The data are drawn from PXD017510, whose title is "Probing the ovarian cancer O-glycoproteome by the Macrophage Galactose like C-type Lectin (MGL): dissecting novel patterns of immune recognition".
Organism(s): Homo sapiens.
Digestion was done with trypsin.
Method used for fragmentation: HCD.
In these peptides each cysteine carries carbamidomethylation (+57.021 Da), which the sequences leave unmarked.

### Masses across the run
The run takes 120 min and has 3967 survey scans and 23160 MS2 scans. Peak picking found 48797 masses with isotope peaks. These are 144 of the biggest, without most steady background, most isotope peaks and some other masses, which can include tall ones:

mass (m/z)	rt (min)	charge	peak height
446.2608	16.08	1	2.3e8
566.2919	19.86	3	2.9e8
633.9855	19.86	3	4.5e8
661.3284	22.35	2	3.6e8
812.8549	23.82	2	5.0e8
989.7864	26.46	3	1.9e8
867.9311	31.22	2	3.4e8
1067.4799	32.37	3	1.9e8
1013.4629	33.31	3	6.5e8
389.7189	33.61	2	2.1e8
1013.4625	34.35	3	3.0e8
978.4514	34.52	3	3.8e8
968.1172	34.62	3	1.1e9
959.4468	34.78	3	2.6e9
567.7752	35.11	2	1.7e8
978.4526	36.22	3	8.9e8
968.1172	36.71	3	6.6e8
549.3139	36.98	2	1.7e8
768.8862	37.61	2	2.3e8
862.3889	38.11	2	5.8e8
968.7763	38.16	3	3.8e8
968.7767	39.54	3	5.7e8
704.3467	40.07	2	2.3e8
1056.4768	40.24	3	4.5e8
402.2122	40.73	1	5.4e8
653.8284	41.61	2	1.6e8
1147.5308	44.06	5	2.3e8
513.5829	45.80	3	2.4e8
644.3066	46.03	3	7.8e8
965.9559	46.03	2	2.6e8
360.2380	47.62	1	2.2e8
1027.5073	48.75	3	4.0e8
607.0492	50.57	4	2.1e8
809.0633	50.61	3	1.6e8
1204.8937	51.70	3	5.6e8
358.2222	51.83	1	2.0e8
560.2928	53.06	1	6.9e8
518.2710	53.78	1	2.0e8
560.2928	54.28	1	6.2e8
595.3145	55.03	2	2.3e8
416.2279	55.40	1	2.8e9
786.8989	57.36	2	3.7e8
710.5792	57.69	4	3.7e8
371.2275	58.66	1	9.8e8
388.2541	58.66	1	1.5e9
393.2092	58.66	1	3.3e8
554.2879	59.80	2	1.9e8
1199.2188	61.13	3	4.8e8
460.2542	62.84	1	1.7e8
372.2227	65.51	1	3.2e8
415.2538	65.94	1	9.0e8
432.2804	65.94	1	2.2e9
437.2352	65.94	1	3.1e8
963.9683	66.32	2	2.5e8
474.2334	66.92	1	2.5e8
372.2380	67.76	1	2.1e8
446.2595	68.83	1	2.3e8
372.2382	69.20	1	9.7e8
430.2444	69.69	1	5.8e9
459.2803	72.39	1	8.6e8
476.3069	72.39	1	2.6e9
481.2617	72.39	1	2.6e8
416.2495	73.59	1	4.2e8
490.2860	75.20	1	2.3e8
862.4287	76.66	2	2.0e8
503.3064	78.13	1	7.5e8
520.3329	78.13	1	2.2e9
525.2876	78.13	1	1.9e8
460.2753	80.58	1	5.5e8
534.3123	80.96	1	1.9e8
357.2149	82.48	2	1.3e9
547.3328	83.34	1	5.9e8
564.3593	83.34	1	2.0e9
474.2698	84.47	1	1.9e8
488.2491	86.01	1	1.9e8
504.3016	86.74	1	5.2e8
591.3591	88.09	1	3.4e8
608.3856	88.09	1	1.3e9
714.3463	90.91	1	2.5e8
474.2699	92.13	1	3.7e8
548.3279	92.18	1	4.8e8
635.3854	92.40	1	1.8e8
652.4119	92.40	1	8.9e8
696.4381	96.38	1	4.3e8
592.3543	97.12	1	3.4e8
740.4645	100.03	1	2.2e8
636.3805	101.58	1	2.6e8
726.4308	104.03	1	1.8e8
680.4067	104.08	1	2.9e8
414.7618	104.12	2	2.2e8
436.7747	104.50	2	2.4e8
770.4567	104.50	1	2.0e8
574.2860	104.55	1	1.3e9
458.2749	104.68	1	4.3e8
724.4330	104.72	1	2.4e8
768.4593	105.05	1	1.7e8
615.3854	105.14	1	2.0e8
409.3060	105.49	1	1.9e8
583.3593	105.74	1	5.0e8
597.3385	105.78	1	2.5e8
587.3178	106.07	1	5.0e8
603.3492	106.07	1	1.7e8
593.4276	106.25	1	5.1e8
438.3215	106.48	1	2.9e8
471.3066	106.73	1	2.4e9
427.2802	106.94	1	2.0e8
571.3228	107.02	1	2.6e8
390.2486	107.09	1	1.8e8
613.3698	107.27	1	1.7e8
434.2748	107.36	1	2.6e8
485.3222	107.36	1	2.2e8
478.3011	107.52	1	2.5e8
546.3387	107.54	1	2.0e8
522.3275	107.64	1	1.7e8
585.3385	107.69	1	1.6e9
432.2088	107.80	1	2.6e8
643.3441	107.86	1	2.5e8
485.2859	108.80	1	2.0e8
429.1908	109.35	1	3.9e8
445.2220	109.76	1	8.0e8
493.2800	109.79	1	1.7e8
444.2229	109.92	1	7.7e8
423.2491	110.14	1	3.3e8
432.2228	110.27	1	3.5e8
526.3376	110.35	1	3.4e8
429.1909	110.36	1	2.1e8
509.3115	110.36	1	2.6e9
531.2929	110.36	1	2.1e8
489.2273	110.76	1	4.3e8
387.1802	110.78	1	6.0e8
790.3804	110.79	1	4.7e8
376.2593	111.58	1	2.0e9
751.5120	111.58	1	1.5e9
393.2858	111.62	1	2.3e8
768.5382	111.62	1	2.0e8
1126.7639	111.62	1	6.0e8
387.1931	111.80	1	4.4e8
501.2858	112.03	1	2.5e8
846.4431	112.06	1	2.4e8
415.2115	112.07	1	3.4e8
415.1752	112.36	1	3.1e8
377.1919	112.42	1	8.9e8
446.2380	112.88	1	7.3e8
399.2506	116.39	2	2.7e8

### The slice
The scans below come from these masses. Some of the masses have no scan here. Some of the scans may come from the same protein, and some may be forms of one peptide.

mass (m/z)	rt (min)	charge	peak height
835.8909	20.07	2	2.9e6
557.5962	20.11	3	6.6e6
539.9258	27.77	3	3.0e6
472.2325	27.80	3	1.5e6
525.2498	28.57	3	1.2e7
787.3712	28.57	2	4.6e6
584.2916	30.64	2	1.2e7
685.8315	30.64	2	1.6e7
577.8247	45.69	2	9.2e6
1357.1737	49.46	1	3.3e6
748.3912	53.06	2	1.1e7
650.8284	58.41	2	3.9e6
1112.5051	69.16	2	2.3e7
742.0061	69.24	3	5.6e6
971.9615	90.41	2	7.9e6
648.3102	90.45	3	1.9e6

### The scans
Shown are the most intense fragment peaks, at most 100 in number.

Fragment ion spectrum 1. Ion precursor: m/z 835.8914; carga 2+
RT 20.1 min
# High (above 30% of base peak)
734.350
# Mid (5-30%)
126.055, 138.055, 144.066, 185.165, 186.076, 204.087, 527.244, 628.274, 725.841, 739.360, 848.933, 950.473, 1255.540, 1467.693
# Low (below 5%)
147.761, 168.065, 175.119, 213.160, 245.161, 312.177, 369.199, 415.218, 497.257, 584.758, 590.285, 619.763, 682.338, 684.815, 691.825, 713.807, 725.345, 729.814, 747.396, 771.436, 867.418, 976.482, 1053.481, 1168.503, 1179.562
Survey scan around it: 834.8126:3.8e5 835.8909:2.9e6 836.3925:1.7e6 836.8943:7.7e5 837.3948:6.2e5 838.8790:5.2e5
Candidate peptides:
1. VIS[+203.0794]DGEQGGQQGHR	strong
Source protein: Solute carrier family 38 member 10 (SLC38A10, Q9HBR0)
Fragment assignments: {"138.055": "ox HexNAc fragment", "144.066": "ox HexNAc fragment", "168.065": "ox HexNAc-2H2O", "175.119": "y1", "185.165": "a2", "186.076": "ox HexNAc-H2O", "204.087": "ox HexNAc", "213.160": "b2", "312.177": "y2", "369.199": "y3", "415.218": "b4", "497.257": "y4", "527.244": "y10++", "584.758": "y11++", "619.763": "y12-NH3++", "628.274": "y12++", "682.338": "y6", "684.815": "y13++", "734.350": "Y0++", "739.360": "y7", "867.418": "y8", "1053.481": "y10", "1168.503": "y11", "1255.540": "y12", "1467.693": "Y0"}

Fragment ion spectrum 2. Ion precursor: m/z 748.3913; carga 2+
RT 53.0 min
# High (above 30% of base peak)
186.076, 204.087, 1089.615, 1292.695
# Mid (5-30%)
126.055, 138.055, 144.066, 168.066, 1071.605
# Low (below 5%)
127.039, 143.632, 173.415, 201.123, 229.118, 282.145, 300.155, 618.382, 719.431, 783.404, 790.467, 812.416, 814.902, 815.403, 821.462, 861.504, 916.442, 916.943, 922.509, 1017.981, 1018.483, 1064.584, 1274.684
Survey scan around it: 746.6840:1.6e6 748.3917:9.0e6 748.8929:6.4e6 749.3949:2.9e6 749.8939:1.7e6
Candidate peptides:
1. EVAATGTSILK with O-linked sugar of composition HexNAc2 (+406.159 Da); the site is not settled	strong
Source protein: Solute carrier family 38 member 10 (SLC38A10, Q9HBR0)
Fragment assignments: {"138.055": "ox HexNAc fragment", "144.066": "ox HexNAc fragment", "168.066": "ox HexNAc-2H2O", "186.076": "ox HexNAc-H2O", "201.123": "a2", "204.087": "ox HexNAc", "229.118": "b2", "282.145": "b3-H2O", "300.155": "b3", "618.382": "y6", "719.431": "y7", "790.467": "y8", "812.416": "b9-H2O", "861.504": "y9", "1089.615": "Y0", "1292.695": "Y1"}

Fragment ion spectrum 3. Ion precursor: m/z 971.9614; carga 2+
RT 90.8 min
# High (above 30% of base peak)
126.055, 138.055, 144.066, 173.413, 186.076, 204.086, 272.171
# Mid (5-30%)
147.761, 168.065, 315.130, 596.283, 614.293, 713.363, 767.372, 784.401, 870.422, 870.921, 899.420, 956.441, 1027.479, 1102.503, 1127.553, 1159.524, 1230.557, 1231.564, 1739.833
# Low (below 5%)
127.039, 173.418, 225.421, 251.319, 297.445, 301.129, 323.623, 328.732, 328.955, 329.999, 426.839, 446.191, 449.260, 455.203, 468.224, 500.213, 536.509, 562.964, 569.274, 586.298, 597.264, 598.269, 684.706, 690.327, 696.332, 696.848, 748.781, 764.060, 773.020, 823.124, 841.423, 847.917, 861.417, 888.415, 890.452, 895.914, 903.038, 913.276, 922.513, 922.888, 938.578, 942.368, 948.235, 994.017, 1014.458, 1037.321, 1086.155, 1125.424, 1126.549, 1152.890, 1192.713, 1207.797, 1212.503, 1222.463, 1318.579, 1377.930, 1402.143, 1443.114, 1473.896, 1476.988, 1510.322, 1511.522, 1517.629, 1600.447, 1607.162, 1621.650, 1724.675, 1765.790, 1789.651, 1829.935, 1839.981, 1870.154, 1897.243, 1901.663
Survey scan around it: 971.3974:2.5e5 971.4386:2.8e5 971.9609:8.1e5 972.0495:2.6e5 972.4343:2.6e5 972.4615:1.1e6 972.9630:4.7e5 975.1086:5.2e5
Candidate peptides: no reliable match

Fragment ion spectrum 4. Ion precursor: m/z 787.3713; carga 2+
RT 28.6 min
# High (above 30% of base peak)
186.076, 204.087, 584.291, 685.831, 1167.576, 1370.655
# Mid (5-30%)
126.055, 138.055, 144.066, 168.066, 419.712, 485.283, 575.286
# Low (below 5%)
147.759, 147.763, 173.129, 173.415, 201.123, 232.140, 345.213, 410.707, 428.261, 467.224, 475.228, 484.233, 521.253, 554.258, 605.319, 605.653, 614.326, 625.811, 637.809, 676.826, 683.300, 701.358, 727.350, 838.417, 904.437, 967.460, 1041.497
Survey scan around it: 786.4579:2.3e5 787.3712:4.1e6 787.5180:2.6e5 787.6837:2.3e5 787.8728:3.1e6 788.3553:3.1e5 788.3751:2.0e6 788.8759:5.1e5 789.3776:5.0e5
Candidate peptides:
1. SLEHSEGPVGR plus O-linked sugar of composition HexNAc2 (+406.159 Da), site not determined	strong
Source protein: Solute carrier family 38 member 10 (SLC38A10, Q9HBR0)
Fragment assignments: {"138.055": "ox HexNAc fragment", "144.066": "ox HexNAc fragment", "168.066": "ox HexNAc-2H2O", "173.129": "a2", "186.076": "ox HexNAc-H2O", "201.123": "b2", "204.087": "ox HexNAc", "232.140": "y2", "410.707": "y8-H2O++", "419.712": "y8++", "428.261": "y4", "467.224": "b4", "475.228": "y9-H2O++", "484.233": "y9++", "485.283": "y5", "554.258": "b5", "584.291": "Y0++", "614.326": "y6", "683.300": "b6", "685.831": "Y1++", "701.358": "y7", "838.417": "y8", "967.460": "y9", "1167.576": "Y0", "1370.655": "Y1"}

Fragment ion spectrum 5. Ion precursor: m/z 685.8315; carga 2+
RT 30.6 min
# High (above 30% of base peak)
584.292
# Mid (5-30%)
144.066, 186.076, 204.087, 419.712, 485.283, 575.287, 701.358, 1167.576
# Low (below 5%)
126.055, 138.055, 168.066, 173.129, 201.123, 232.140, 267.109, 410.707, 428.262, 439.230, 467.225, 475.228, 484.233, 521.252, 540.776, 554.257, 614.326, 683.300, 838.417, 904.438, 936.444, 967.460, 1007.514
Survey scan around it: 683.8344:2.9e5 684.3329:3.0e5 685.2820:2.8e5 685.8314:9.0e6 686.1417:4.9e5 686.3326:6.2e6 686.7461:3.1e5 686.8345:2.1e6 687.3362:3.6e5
Candidate peptides: not identified

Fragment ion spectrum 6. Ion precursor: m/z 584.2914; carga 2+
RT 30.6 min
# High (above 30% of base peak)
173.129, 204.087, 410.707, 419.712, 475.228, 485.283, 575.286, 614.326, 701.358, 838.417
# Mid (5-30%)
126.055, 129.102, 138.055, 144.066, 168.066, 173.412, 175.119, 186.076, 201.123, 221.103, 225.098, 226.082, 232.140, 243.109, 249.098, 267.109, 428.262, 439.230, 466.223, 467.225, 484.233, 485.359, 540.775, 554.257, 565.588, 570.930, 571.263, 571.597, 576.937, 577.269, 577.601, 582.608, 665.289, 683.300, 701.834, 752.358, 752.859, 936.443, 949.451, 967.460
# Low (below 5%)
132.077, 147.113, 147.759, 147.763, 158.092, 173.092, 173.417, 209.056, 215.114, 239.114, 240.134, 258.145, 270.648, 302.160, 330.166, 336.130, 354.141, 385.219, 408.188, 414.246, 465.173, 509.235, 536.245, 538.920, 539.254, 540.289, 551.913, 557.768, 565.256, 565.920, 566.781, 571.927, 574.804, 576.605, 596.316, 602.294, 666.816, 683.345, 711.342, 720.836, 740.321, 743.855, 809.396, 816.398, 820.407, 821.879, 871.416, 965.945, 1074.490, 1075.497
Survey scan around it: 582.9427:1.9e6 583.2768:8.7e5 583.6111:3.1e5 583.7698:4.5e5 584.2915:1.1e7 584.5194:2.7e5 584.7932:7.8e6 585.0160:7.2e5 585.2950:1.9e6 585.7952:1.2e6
Candidate peptides:
1. SLEHSEGPVGR	very strong
Source protein: Solute carrier family 38 member 10 (SLC38A10, Q9HBR0)
Fragment assignments: {"158.092": "y1-NH3", "173.129": "a2", "175.119": "y1", "201.123": "b2", "215.114": "y2-NH3", "225.098": "int HS", "232.140": "y2", "239.114": "int EH-CO", "249.098": "int EH-H2O", "267.109": "int EH", "330.166": "b3", "336.130": "int EHS-H2O", "354.141": "int EHS", "410.707": "y8-H2O++", "419.712": "y8++", "428.262": "y4", "439.230": "a4", "467.225": "b4", "475.228": "y9-H2O++", "484.233": "y9++", "485.283": "y5", "536.245": "b5-H2O", "540.775": "y10++", "554.257": "b5", "575.286": "precursor-H2O++", "596.316": "y6-H2O", "614.326": "y6", "665.289": "b6-H2O", "683.300": "b6", "683.345": "y7-H2O", "701.358": "y7", "740.321": "b7", "820.407": "y8-H2O", "838.417": "y8", "936.443": "b9", "949.451": "y9-H2O", "967.460": "y9"}

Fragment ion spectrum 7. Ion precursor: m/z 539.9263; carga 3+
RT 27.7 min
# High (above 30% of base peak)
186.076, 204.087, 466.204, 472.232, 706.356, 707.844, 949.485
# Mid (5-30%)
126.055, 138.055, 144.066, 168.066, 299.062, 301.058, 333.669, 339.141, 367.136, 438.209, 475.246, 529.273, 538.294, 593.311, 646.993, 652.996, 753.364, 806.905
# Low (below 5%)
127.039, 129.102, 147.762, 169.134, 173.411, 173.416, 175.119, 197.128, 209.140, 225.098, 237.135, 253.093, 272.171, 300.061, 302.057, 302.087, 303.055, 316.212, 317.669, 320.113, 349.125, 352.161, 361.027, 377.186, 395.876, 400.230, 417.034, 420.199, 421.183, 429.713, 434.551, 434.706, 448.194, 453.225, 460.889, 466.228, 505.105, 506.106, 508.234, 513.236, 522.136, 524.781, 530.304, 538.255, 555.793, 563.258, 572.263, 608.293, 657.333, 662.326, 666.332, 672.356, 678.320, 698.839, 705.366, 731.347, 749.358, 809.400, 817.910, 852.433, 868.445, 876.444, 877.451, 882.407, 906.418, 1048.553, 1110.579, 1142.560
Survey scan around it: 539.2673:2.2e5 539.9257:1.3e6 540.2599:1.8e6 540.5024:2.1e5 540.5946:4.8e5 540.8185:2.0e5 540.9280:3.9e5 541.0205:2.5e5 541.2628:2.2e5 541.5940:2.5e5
Candidate peptides:
1. GGDHVPVS[+203.0794]HEQPR	strong
Source protein: Solute carrier family 38 member 10 (SLC38A10, Q9HBR0)
Fragment assignments: {"138.055": "ox HexNAc fragment", "144.066": "ox HexNAc fragment", "168.066": "ox HexNAc-2H2O", "169.134": "int VP-CO", "175.119": "y1", "186.076": "ox HexNAc-H2O", "197.128": "int VP", "204.087": "ox HexNAc", "209.140": "int HV-CO", "225.098": "int SH", "237.135": "int HV", "253.093": "int DH", "272.171": "y2", "333.669": "y5++", "339.141": "a4", "349.125": "b4-H2O", "352.161": "int DHV", "367.136": "b4", "377.186": "y6++", "395.876": "y10+++", "400.230": "y3", "434.706": "b9-H2O++", "438.209": "a5", "448.194": "b5-H2O", "453.225": "y12+++", "466.204": "b5", "472.232": "Y0+++", "475.246": "y8++", "508.234": "b10++", "524.781": "y9++", "529.273": "y4", "563.258": "b6", "572.263": "b11++", "593.311": "y10++", "662.326": "b7", "666.332": "y5", "678.320": "int PVSHEQ", "707.844": "Y0++", "731.347": "b8-H2O", "749.358": "b8", "753.364": "y6", "852.433": "y7", "949.485": "y8", "1048.553": "y9"}

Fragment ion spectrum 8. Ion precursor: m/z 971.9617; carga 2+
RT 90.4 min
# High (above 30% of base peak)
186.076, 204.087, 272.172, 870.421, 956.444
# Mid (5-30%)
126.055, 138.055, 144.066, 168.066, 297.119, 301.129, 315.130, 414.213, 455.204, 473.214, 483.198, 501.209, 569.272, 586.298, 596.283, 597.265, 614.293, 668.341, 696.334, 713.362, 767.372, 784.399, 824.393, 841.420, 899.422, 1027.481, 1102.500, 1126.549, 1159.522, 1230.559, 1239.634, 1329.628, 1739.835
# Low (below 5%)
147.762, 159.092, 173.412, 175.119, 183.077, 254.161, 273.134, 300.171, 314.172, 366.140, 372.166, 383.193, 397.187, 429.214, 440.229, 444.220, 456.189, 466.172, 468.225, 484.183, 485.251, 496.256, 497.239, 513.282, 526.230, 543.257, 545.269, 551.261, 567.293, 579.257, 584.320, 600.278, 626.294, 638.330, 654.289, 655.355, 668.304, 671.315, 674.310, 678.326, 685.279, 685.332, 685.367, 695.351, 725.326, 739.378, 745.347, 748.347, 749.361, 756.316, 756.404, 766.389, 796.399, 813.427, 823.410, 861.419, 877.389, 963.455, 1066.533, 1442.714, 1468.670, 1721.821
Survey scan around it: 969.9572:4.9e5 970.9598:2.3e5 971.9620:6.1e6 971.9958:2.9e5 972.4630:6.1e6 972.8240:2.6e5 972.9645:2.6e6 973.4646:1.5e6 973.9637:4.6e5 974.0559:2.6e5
Candidate peptides:
1. EANWLVAGPGAET[+203.0794]GDPR	moderate
Source protein: Solute carrier family 38 member 10 (SLC38A10, Q9HBR0), if the peptide is right
Fragment assignments: {"159.092": "immonium W", "175.119": "y1", "183.077": "b2-H2O", "254.161": "y2-H2O", "272.172": "y2", "273.134": "int NW-CO", "297.119": "b3-H2O", "300.171": "int WL", "301.129": "int NW", "315.130": "b3", "372.166": "int ANW", "414.213": "int NWL", "444.220": "y4", "473.214": "a4", "483.198": "b4-H2O", "484.183": "b4-NH3", "485.251": "int ANWL", "501.209": "b4", "513.282": "int NWLV", "586.298": "a5", "596.283": "b5-H2O", "597.265": "b5-NH3", "614.293": "b5", "685.367": "a6", "695.351": "b6-H2O", "696.334": "b6-NH3", "713.362": "b6", "748.347": "y5", "756.404": "a7", "766.389": "b7-H2O", "767.372": "b7-NH3", "784.399": "b7", "813.427": "a8", "823.410": "b8-H2O", "824.393": "b8-NH3", "841.420": "b8", "877.389": "y6", "963.455": "precursor-NH3++", "1066.533": "b11", "1102.500": "y9", "1159.522": "y10", "1230.559": "y11", "1329.628": "y12", "1442.714": "y13"}

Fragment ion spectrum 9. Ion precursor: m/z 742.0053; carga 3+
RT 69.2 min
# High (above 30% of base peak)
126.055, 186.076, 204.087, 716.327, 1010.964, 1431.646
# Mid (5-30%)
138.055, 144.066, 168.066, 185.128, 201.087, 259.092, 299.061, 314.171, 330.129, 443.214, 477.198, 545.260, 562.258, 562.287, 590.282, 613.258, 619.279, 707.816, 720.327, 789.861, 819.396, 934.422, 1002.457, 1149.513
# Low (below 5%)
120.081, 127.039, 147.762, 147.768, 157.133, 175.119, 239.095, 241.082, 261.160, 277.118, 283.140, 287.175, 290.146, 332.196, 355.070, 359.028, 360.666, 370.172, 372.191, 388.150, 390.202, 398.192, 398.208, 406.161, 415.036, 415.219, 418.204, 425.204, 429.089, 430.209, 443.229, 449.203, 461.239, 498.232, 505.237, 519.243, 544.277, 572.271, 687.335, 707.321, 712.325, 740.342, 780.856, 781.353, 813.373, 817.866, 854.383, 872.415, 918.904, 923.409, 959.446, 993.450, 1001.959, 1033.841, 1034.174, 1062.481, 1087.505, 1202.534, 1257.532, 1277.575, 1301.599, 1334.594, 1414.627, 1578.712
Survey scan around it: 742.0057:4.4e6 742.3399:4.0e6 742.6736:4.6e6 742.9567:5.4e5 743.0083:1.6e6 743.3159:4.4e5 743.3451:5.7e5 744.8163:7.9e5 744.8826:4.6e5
Candidate peptides:
1. LAEEFPGQSQDVTGGSQDR plus O-linked sugar of composition HexNAc1 (+203.079 Da), site not determined	strong
Source protein: Solute carrier family 38 member 10 (SLC38A10, Q9HBR0)
Fragment assignments: {"120.081": "immonium F", "138.055": "ox HexNAc fragment", "144.066": "ox HexNAc fragment", "157.133": "a2", "168.066": "ox HexNAc-2H2O", "175.119": "y1", "185.128": "b2", "186.076": "ox HexNAc-H2O", "201.087": "int AE", "204.087": "ox HexNAc", "241.082": "int EE-H2O", "259.092": "int EE", "277.118": "int EF", "283.140": "int PGQ", "290.146": "y2", "314.171": "b3", "330.129": "int AEE", "360.666": "y7++", "370.172": "int PGQS", "388.150": "int EEF-H2O", "406.161": "int EEF", "415.219": "a4", "418.204": "y3", "425.204": "b4-H2O", "430.209": "int FPGQ", "443.214": "b4", "477.198": "int AEEF", "498.232": "int PGQSQ", "505.237": "y4", "562.258": "y5", "562.287": "a5", "572.271": "b5-H2O", "590.282": "b5", "613.258": "int PGQSQD", "619.279": "y6", "687.335": "b6", "707.321": "y14-H2O++", "707.816": "y14-NH3++", "716.327": "y14++", "720.327": "y7", "780.856": "y15-H2O++", "781.353": "y15-NH3++", "789.861": "y15++", "819.396": "y8", "854.383": "y16++", "872.415": "b8", "918.904": "y17++", "934.422": "y9", "959.446": "b9", "1010.964": "Y0++", "1062.481": "y10", "1087.505": "b10", "1149.513": "y11", "1202.534": "b11", "1277.575": "y12", "1301.599": "b12", "1334.594": "y13", "1414.627": "y14-NH3", "1431.646": "y14", "1578.712": "y15"}

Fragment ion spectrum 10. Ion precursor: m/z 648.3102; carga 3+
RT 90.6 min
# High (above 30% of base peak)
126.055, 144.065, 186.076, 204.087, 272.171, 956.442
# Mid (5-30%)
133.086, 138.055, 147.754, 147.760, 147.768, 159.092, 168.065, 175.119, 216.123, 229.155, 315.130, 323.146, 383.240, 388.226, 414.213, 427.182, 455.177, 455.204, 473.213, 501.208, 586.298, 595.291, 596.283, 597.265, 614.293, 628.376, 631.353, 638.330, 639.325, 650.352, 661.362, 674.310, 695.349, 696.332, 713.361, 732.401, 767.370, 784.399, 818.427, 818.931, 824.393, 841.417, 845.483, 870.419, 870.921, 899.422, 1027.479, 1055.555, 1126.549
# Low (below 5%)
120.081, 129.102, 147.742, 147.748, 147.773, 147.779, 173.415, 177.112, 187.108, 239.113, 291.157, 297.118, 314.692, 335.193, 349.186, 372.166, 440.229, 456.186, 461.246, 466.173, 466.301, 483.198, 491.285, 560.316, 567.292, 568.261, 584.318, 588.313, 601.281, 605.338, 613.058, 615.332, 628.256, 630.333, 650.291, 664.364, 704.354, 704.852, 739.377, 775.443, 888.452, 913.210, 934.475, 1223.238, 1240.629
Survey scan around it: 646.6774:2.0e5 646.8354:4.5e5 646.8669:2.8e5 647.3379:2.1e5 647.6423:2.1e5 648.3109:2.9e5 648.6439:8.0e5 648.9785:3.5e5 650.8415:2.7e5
Candidate peptides:
1. EANWLVAGPGAET[+203.0794]GDPR	strong
Source protein: Solute carrier family 38 member 10 (SLC38A10, Q9HBR0)
Fragment assignments: {"138.055": "ox HexNAc fragment", "144.065": "ox HexNAc fragment", "159.092": "immonium W", "168.065": "ox HexNAc-2H2O", "175.119": "y1", "186.076": "ox HexNAc-H2O", "204.087": "ox HexNAc", "272.171": "y2", "297.118": "b3-H2O", "315.130": "b3", "372.166": "int ANW", "414.213": "int NWL", "473.213": "a4", "483.198": "b4-H2O", "501.208": "b4", "586.298": "a5", "596.283": "b5-H2O", "597.265": "b5-NH3", "614.293": "b5", "674.310": "y6", "695.349": "b6-H2O", "696.332": "b6-NH3", "704.354": "y14-H2O++", "704.852": "y14-NH3++", "713.361": "b6", "767.370": "b7-NH3", "784.399": "b7", "824.393": "b8-NH3", "841.417": "b8", "870.419": "Y0++", "870.921": "Y0++ iso1", "899.422": "y9", "956.442": "y10", "1027.479": "y11", "1126.549": "y12"}

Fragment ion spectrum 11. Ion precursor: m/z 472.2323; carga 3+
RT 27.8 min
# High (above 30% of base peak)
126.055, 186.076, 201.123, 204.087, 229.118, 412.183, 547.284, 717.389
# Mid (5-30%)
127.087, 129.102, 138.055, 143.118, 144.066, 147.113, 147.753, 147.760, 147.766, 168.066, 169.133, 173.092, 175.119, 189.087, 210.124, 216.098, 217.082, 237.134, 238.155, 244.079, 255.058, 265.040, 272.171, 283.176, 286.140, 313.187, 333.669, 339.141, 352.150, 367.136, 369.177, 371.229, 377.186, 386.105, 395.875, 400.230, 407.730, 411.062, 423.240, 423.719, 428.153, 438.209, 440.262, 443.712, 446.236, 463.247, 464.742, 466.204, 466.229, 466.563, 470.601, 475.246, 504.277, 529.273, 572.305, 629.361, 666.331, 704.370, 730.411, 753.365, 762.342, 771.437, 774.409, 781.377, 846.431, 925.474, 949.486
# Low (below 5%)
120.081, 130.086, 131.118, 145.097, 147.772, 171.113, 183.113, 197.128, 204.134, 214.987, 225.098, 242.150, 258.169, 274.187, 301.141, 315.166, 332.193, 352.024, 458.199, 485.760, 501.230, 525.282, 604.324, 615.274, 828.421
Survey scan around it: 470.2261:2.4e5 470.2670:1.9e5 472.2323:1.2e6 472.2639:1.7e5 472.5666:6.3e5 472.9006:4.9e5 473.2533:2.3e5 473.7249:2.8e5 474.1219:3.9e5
Candidate peptides:
1. GGDHVPVSHEQPR	very strong
Source protein: Solute carrier family 38 member 10 (SLC38A10, Q9HBR0)
Fragment assignments: {"175.119": "y1", "272.171": "y2", "333.669": "y5++", "339.141": "a4", "367.136": "b4", "377.186": "y6++", "395.875": "y10+++", "400.230": "y3", "438.209": "a5", "443.712": "b9++", "466.204": "b5", "466.229": "precursor-H2O+++", "466.563": "precursor-H2O+++ iso1", "475.246": "y8++", "529.273": "y4", "666.331": "y5", "753.365": "y6", "949.486": "y8"}

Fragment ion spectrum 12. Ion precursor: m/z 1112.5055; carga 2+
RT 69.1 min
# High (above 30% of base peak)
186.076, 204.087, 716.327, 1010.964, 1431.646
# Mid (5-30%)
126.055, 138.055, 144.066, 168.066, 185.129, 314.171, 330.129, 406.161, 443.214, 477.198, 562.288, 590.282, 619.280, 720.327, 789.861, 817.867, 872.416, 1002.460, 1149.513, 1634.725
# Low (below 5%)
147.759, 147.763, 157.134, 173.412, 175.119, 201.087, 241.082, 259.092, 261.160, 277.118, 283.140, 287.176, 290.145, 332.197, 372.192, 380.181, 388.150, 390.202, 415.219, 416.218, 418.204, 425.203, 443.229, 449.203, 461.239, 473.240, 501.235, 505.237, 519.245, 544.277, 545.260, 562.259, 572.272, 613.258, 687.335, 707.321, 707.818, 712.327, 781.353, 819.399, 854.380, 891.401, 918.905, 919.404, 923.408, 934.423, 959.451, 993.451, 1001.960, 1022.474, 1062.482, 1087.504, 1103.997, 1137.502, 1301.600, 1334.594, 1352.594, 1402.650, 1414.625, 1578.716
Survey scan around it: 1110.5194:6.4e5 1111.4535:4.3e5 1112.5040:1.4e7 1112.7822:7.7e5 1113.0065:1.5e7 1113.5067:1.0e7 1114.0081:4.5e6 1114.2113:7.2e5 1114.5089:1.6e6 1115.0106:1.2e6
Candidate peptides:
1. LAEEFPGQSQDVTGGSQDR with O-linked sugar of composition HexNAc1 (+203.079 Da) (unlocalised)	strong
Source protein: Solute carrier family 38 member 10 (SLC38A10, Q9HBR0)
Fragment assignments: {"138.055": "ox HexNAc fragment", "144.066": "ox HexNAc fragment", "157.134": "a2", "168.066": "ox HexNAc-2H2O", "175.119": "y1", "185.129": "b2", "186.076": "ox HexNAc-H2O", "201.087": "int AE", "204.087": "ox HexNAc", "241.082": "int EE-H2O", "259.092": "int EE", "277.118": "int EF", "283.140": "int PGQ", "290.145": "y2", "314.171": "b3", "330.129": "int AEE", "388.150": "int EEF-H2O", "406.161": "int EEF", "415.219": "a4", "418.204": "y3", "425.203": "b4-H2O", "443.214": "b4", "477.198": "int AEEF", "505.237": "y4", "562.259": "y5", "562.288": "a5", "572.272": "b5-H2O", "590.282": "b5", "613.258": "int PGQSQD", "619.280": "y6", "687.335": "b6", "707.321": "y14-H2O++", "707.818": "y14-NH3++", "716.327": "y14++", "720.327": "y7", "781.353": "y15-NH3++", "789.861": "y15++", "819.399": "y8", "854.380": "y16++", "872.416": "b8", "918.905": "y17++", "919.404": "y17++ iso1", "934.423": "y9", "959.451": "b9", "1010.964": "Y0++", "1062.482": "y10", "1087.504": "b10", "1149.513": "y11", "1301.600": "b12", "1334.594": "y13", "1402.650": "b13", "1414.625": "y14-NH3", "1431.646": "y14", "1578.716": "y15"}

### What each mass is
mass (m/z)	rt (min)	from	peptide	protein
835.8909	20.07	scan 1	VIS[+203.0794]DGEQGGQQGHR	SLC38A10
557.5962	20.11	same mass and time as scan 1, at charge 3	VIS[+203.0794]DGEQGGQQGHR	SLC38A10
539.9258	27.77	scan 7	GGDHVPVS[+203.0794]HEQPR	SLC38A10
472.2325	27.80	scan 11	GGDHVPVSHEQPR	SLC38A10
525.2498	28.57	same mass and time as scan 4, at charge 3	SLEHSEGPVGR with O-linked sugar of composition HexNAc2 (+406.159 Da) (unlocalised)	SLC38A10
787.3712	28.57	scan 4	SLEHSEGPVGR plus O-linked sugar of composition HexNAc2 (+406.159 Da), site not determined	SLC38A10
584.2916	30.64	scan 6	SLEHSEGPVGR	SLC38A10
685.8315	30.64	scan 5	not assigned	-
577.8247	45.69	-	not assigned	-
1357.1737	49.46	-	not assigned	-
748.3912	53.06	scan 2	EVAATGTSILK plus O-linked sugar of composition HexNAc2 (+406.159 Da), site not determined	SLC38A10
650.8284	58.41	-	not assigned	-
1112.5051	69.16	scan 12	LAEEFPGQSQDVTGGSQDR with O-linked sugar of composition HexNAc1 (+203.079 Da) (unlocalised)	SLC38A10
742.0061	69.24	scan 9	LAEEFPGQSQDVTGGSQDR plus O-linked sugar of composition HexNAc1 (+203.079 Da), site not determined	SLC38A10
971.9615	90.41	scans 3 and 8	EANWLVAGPGAET[+203.0794]GDPR (uncertain)	SLC38A10, if the peptide is right
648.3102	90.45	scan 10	EANWLVAGPGAET[+203.0794]GDPR	SLC38A10

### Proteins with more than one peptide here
- Scans 1, 2, 4, 6, 7, 9, 10, 11 and 12: 6 peptides of Solute carrier family 38 member 10 (SLC38A10, Q9HBR0). These scans cover residues 802-812, 874-892, 898-925, 963-976 and 990-1002 of its 1119 residues. Scan 8 may belong here too.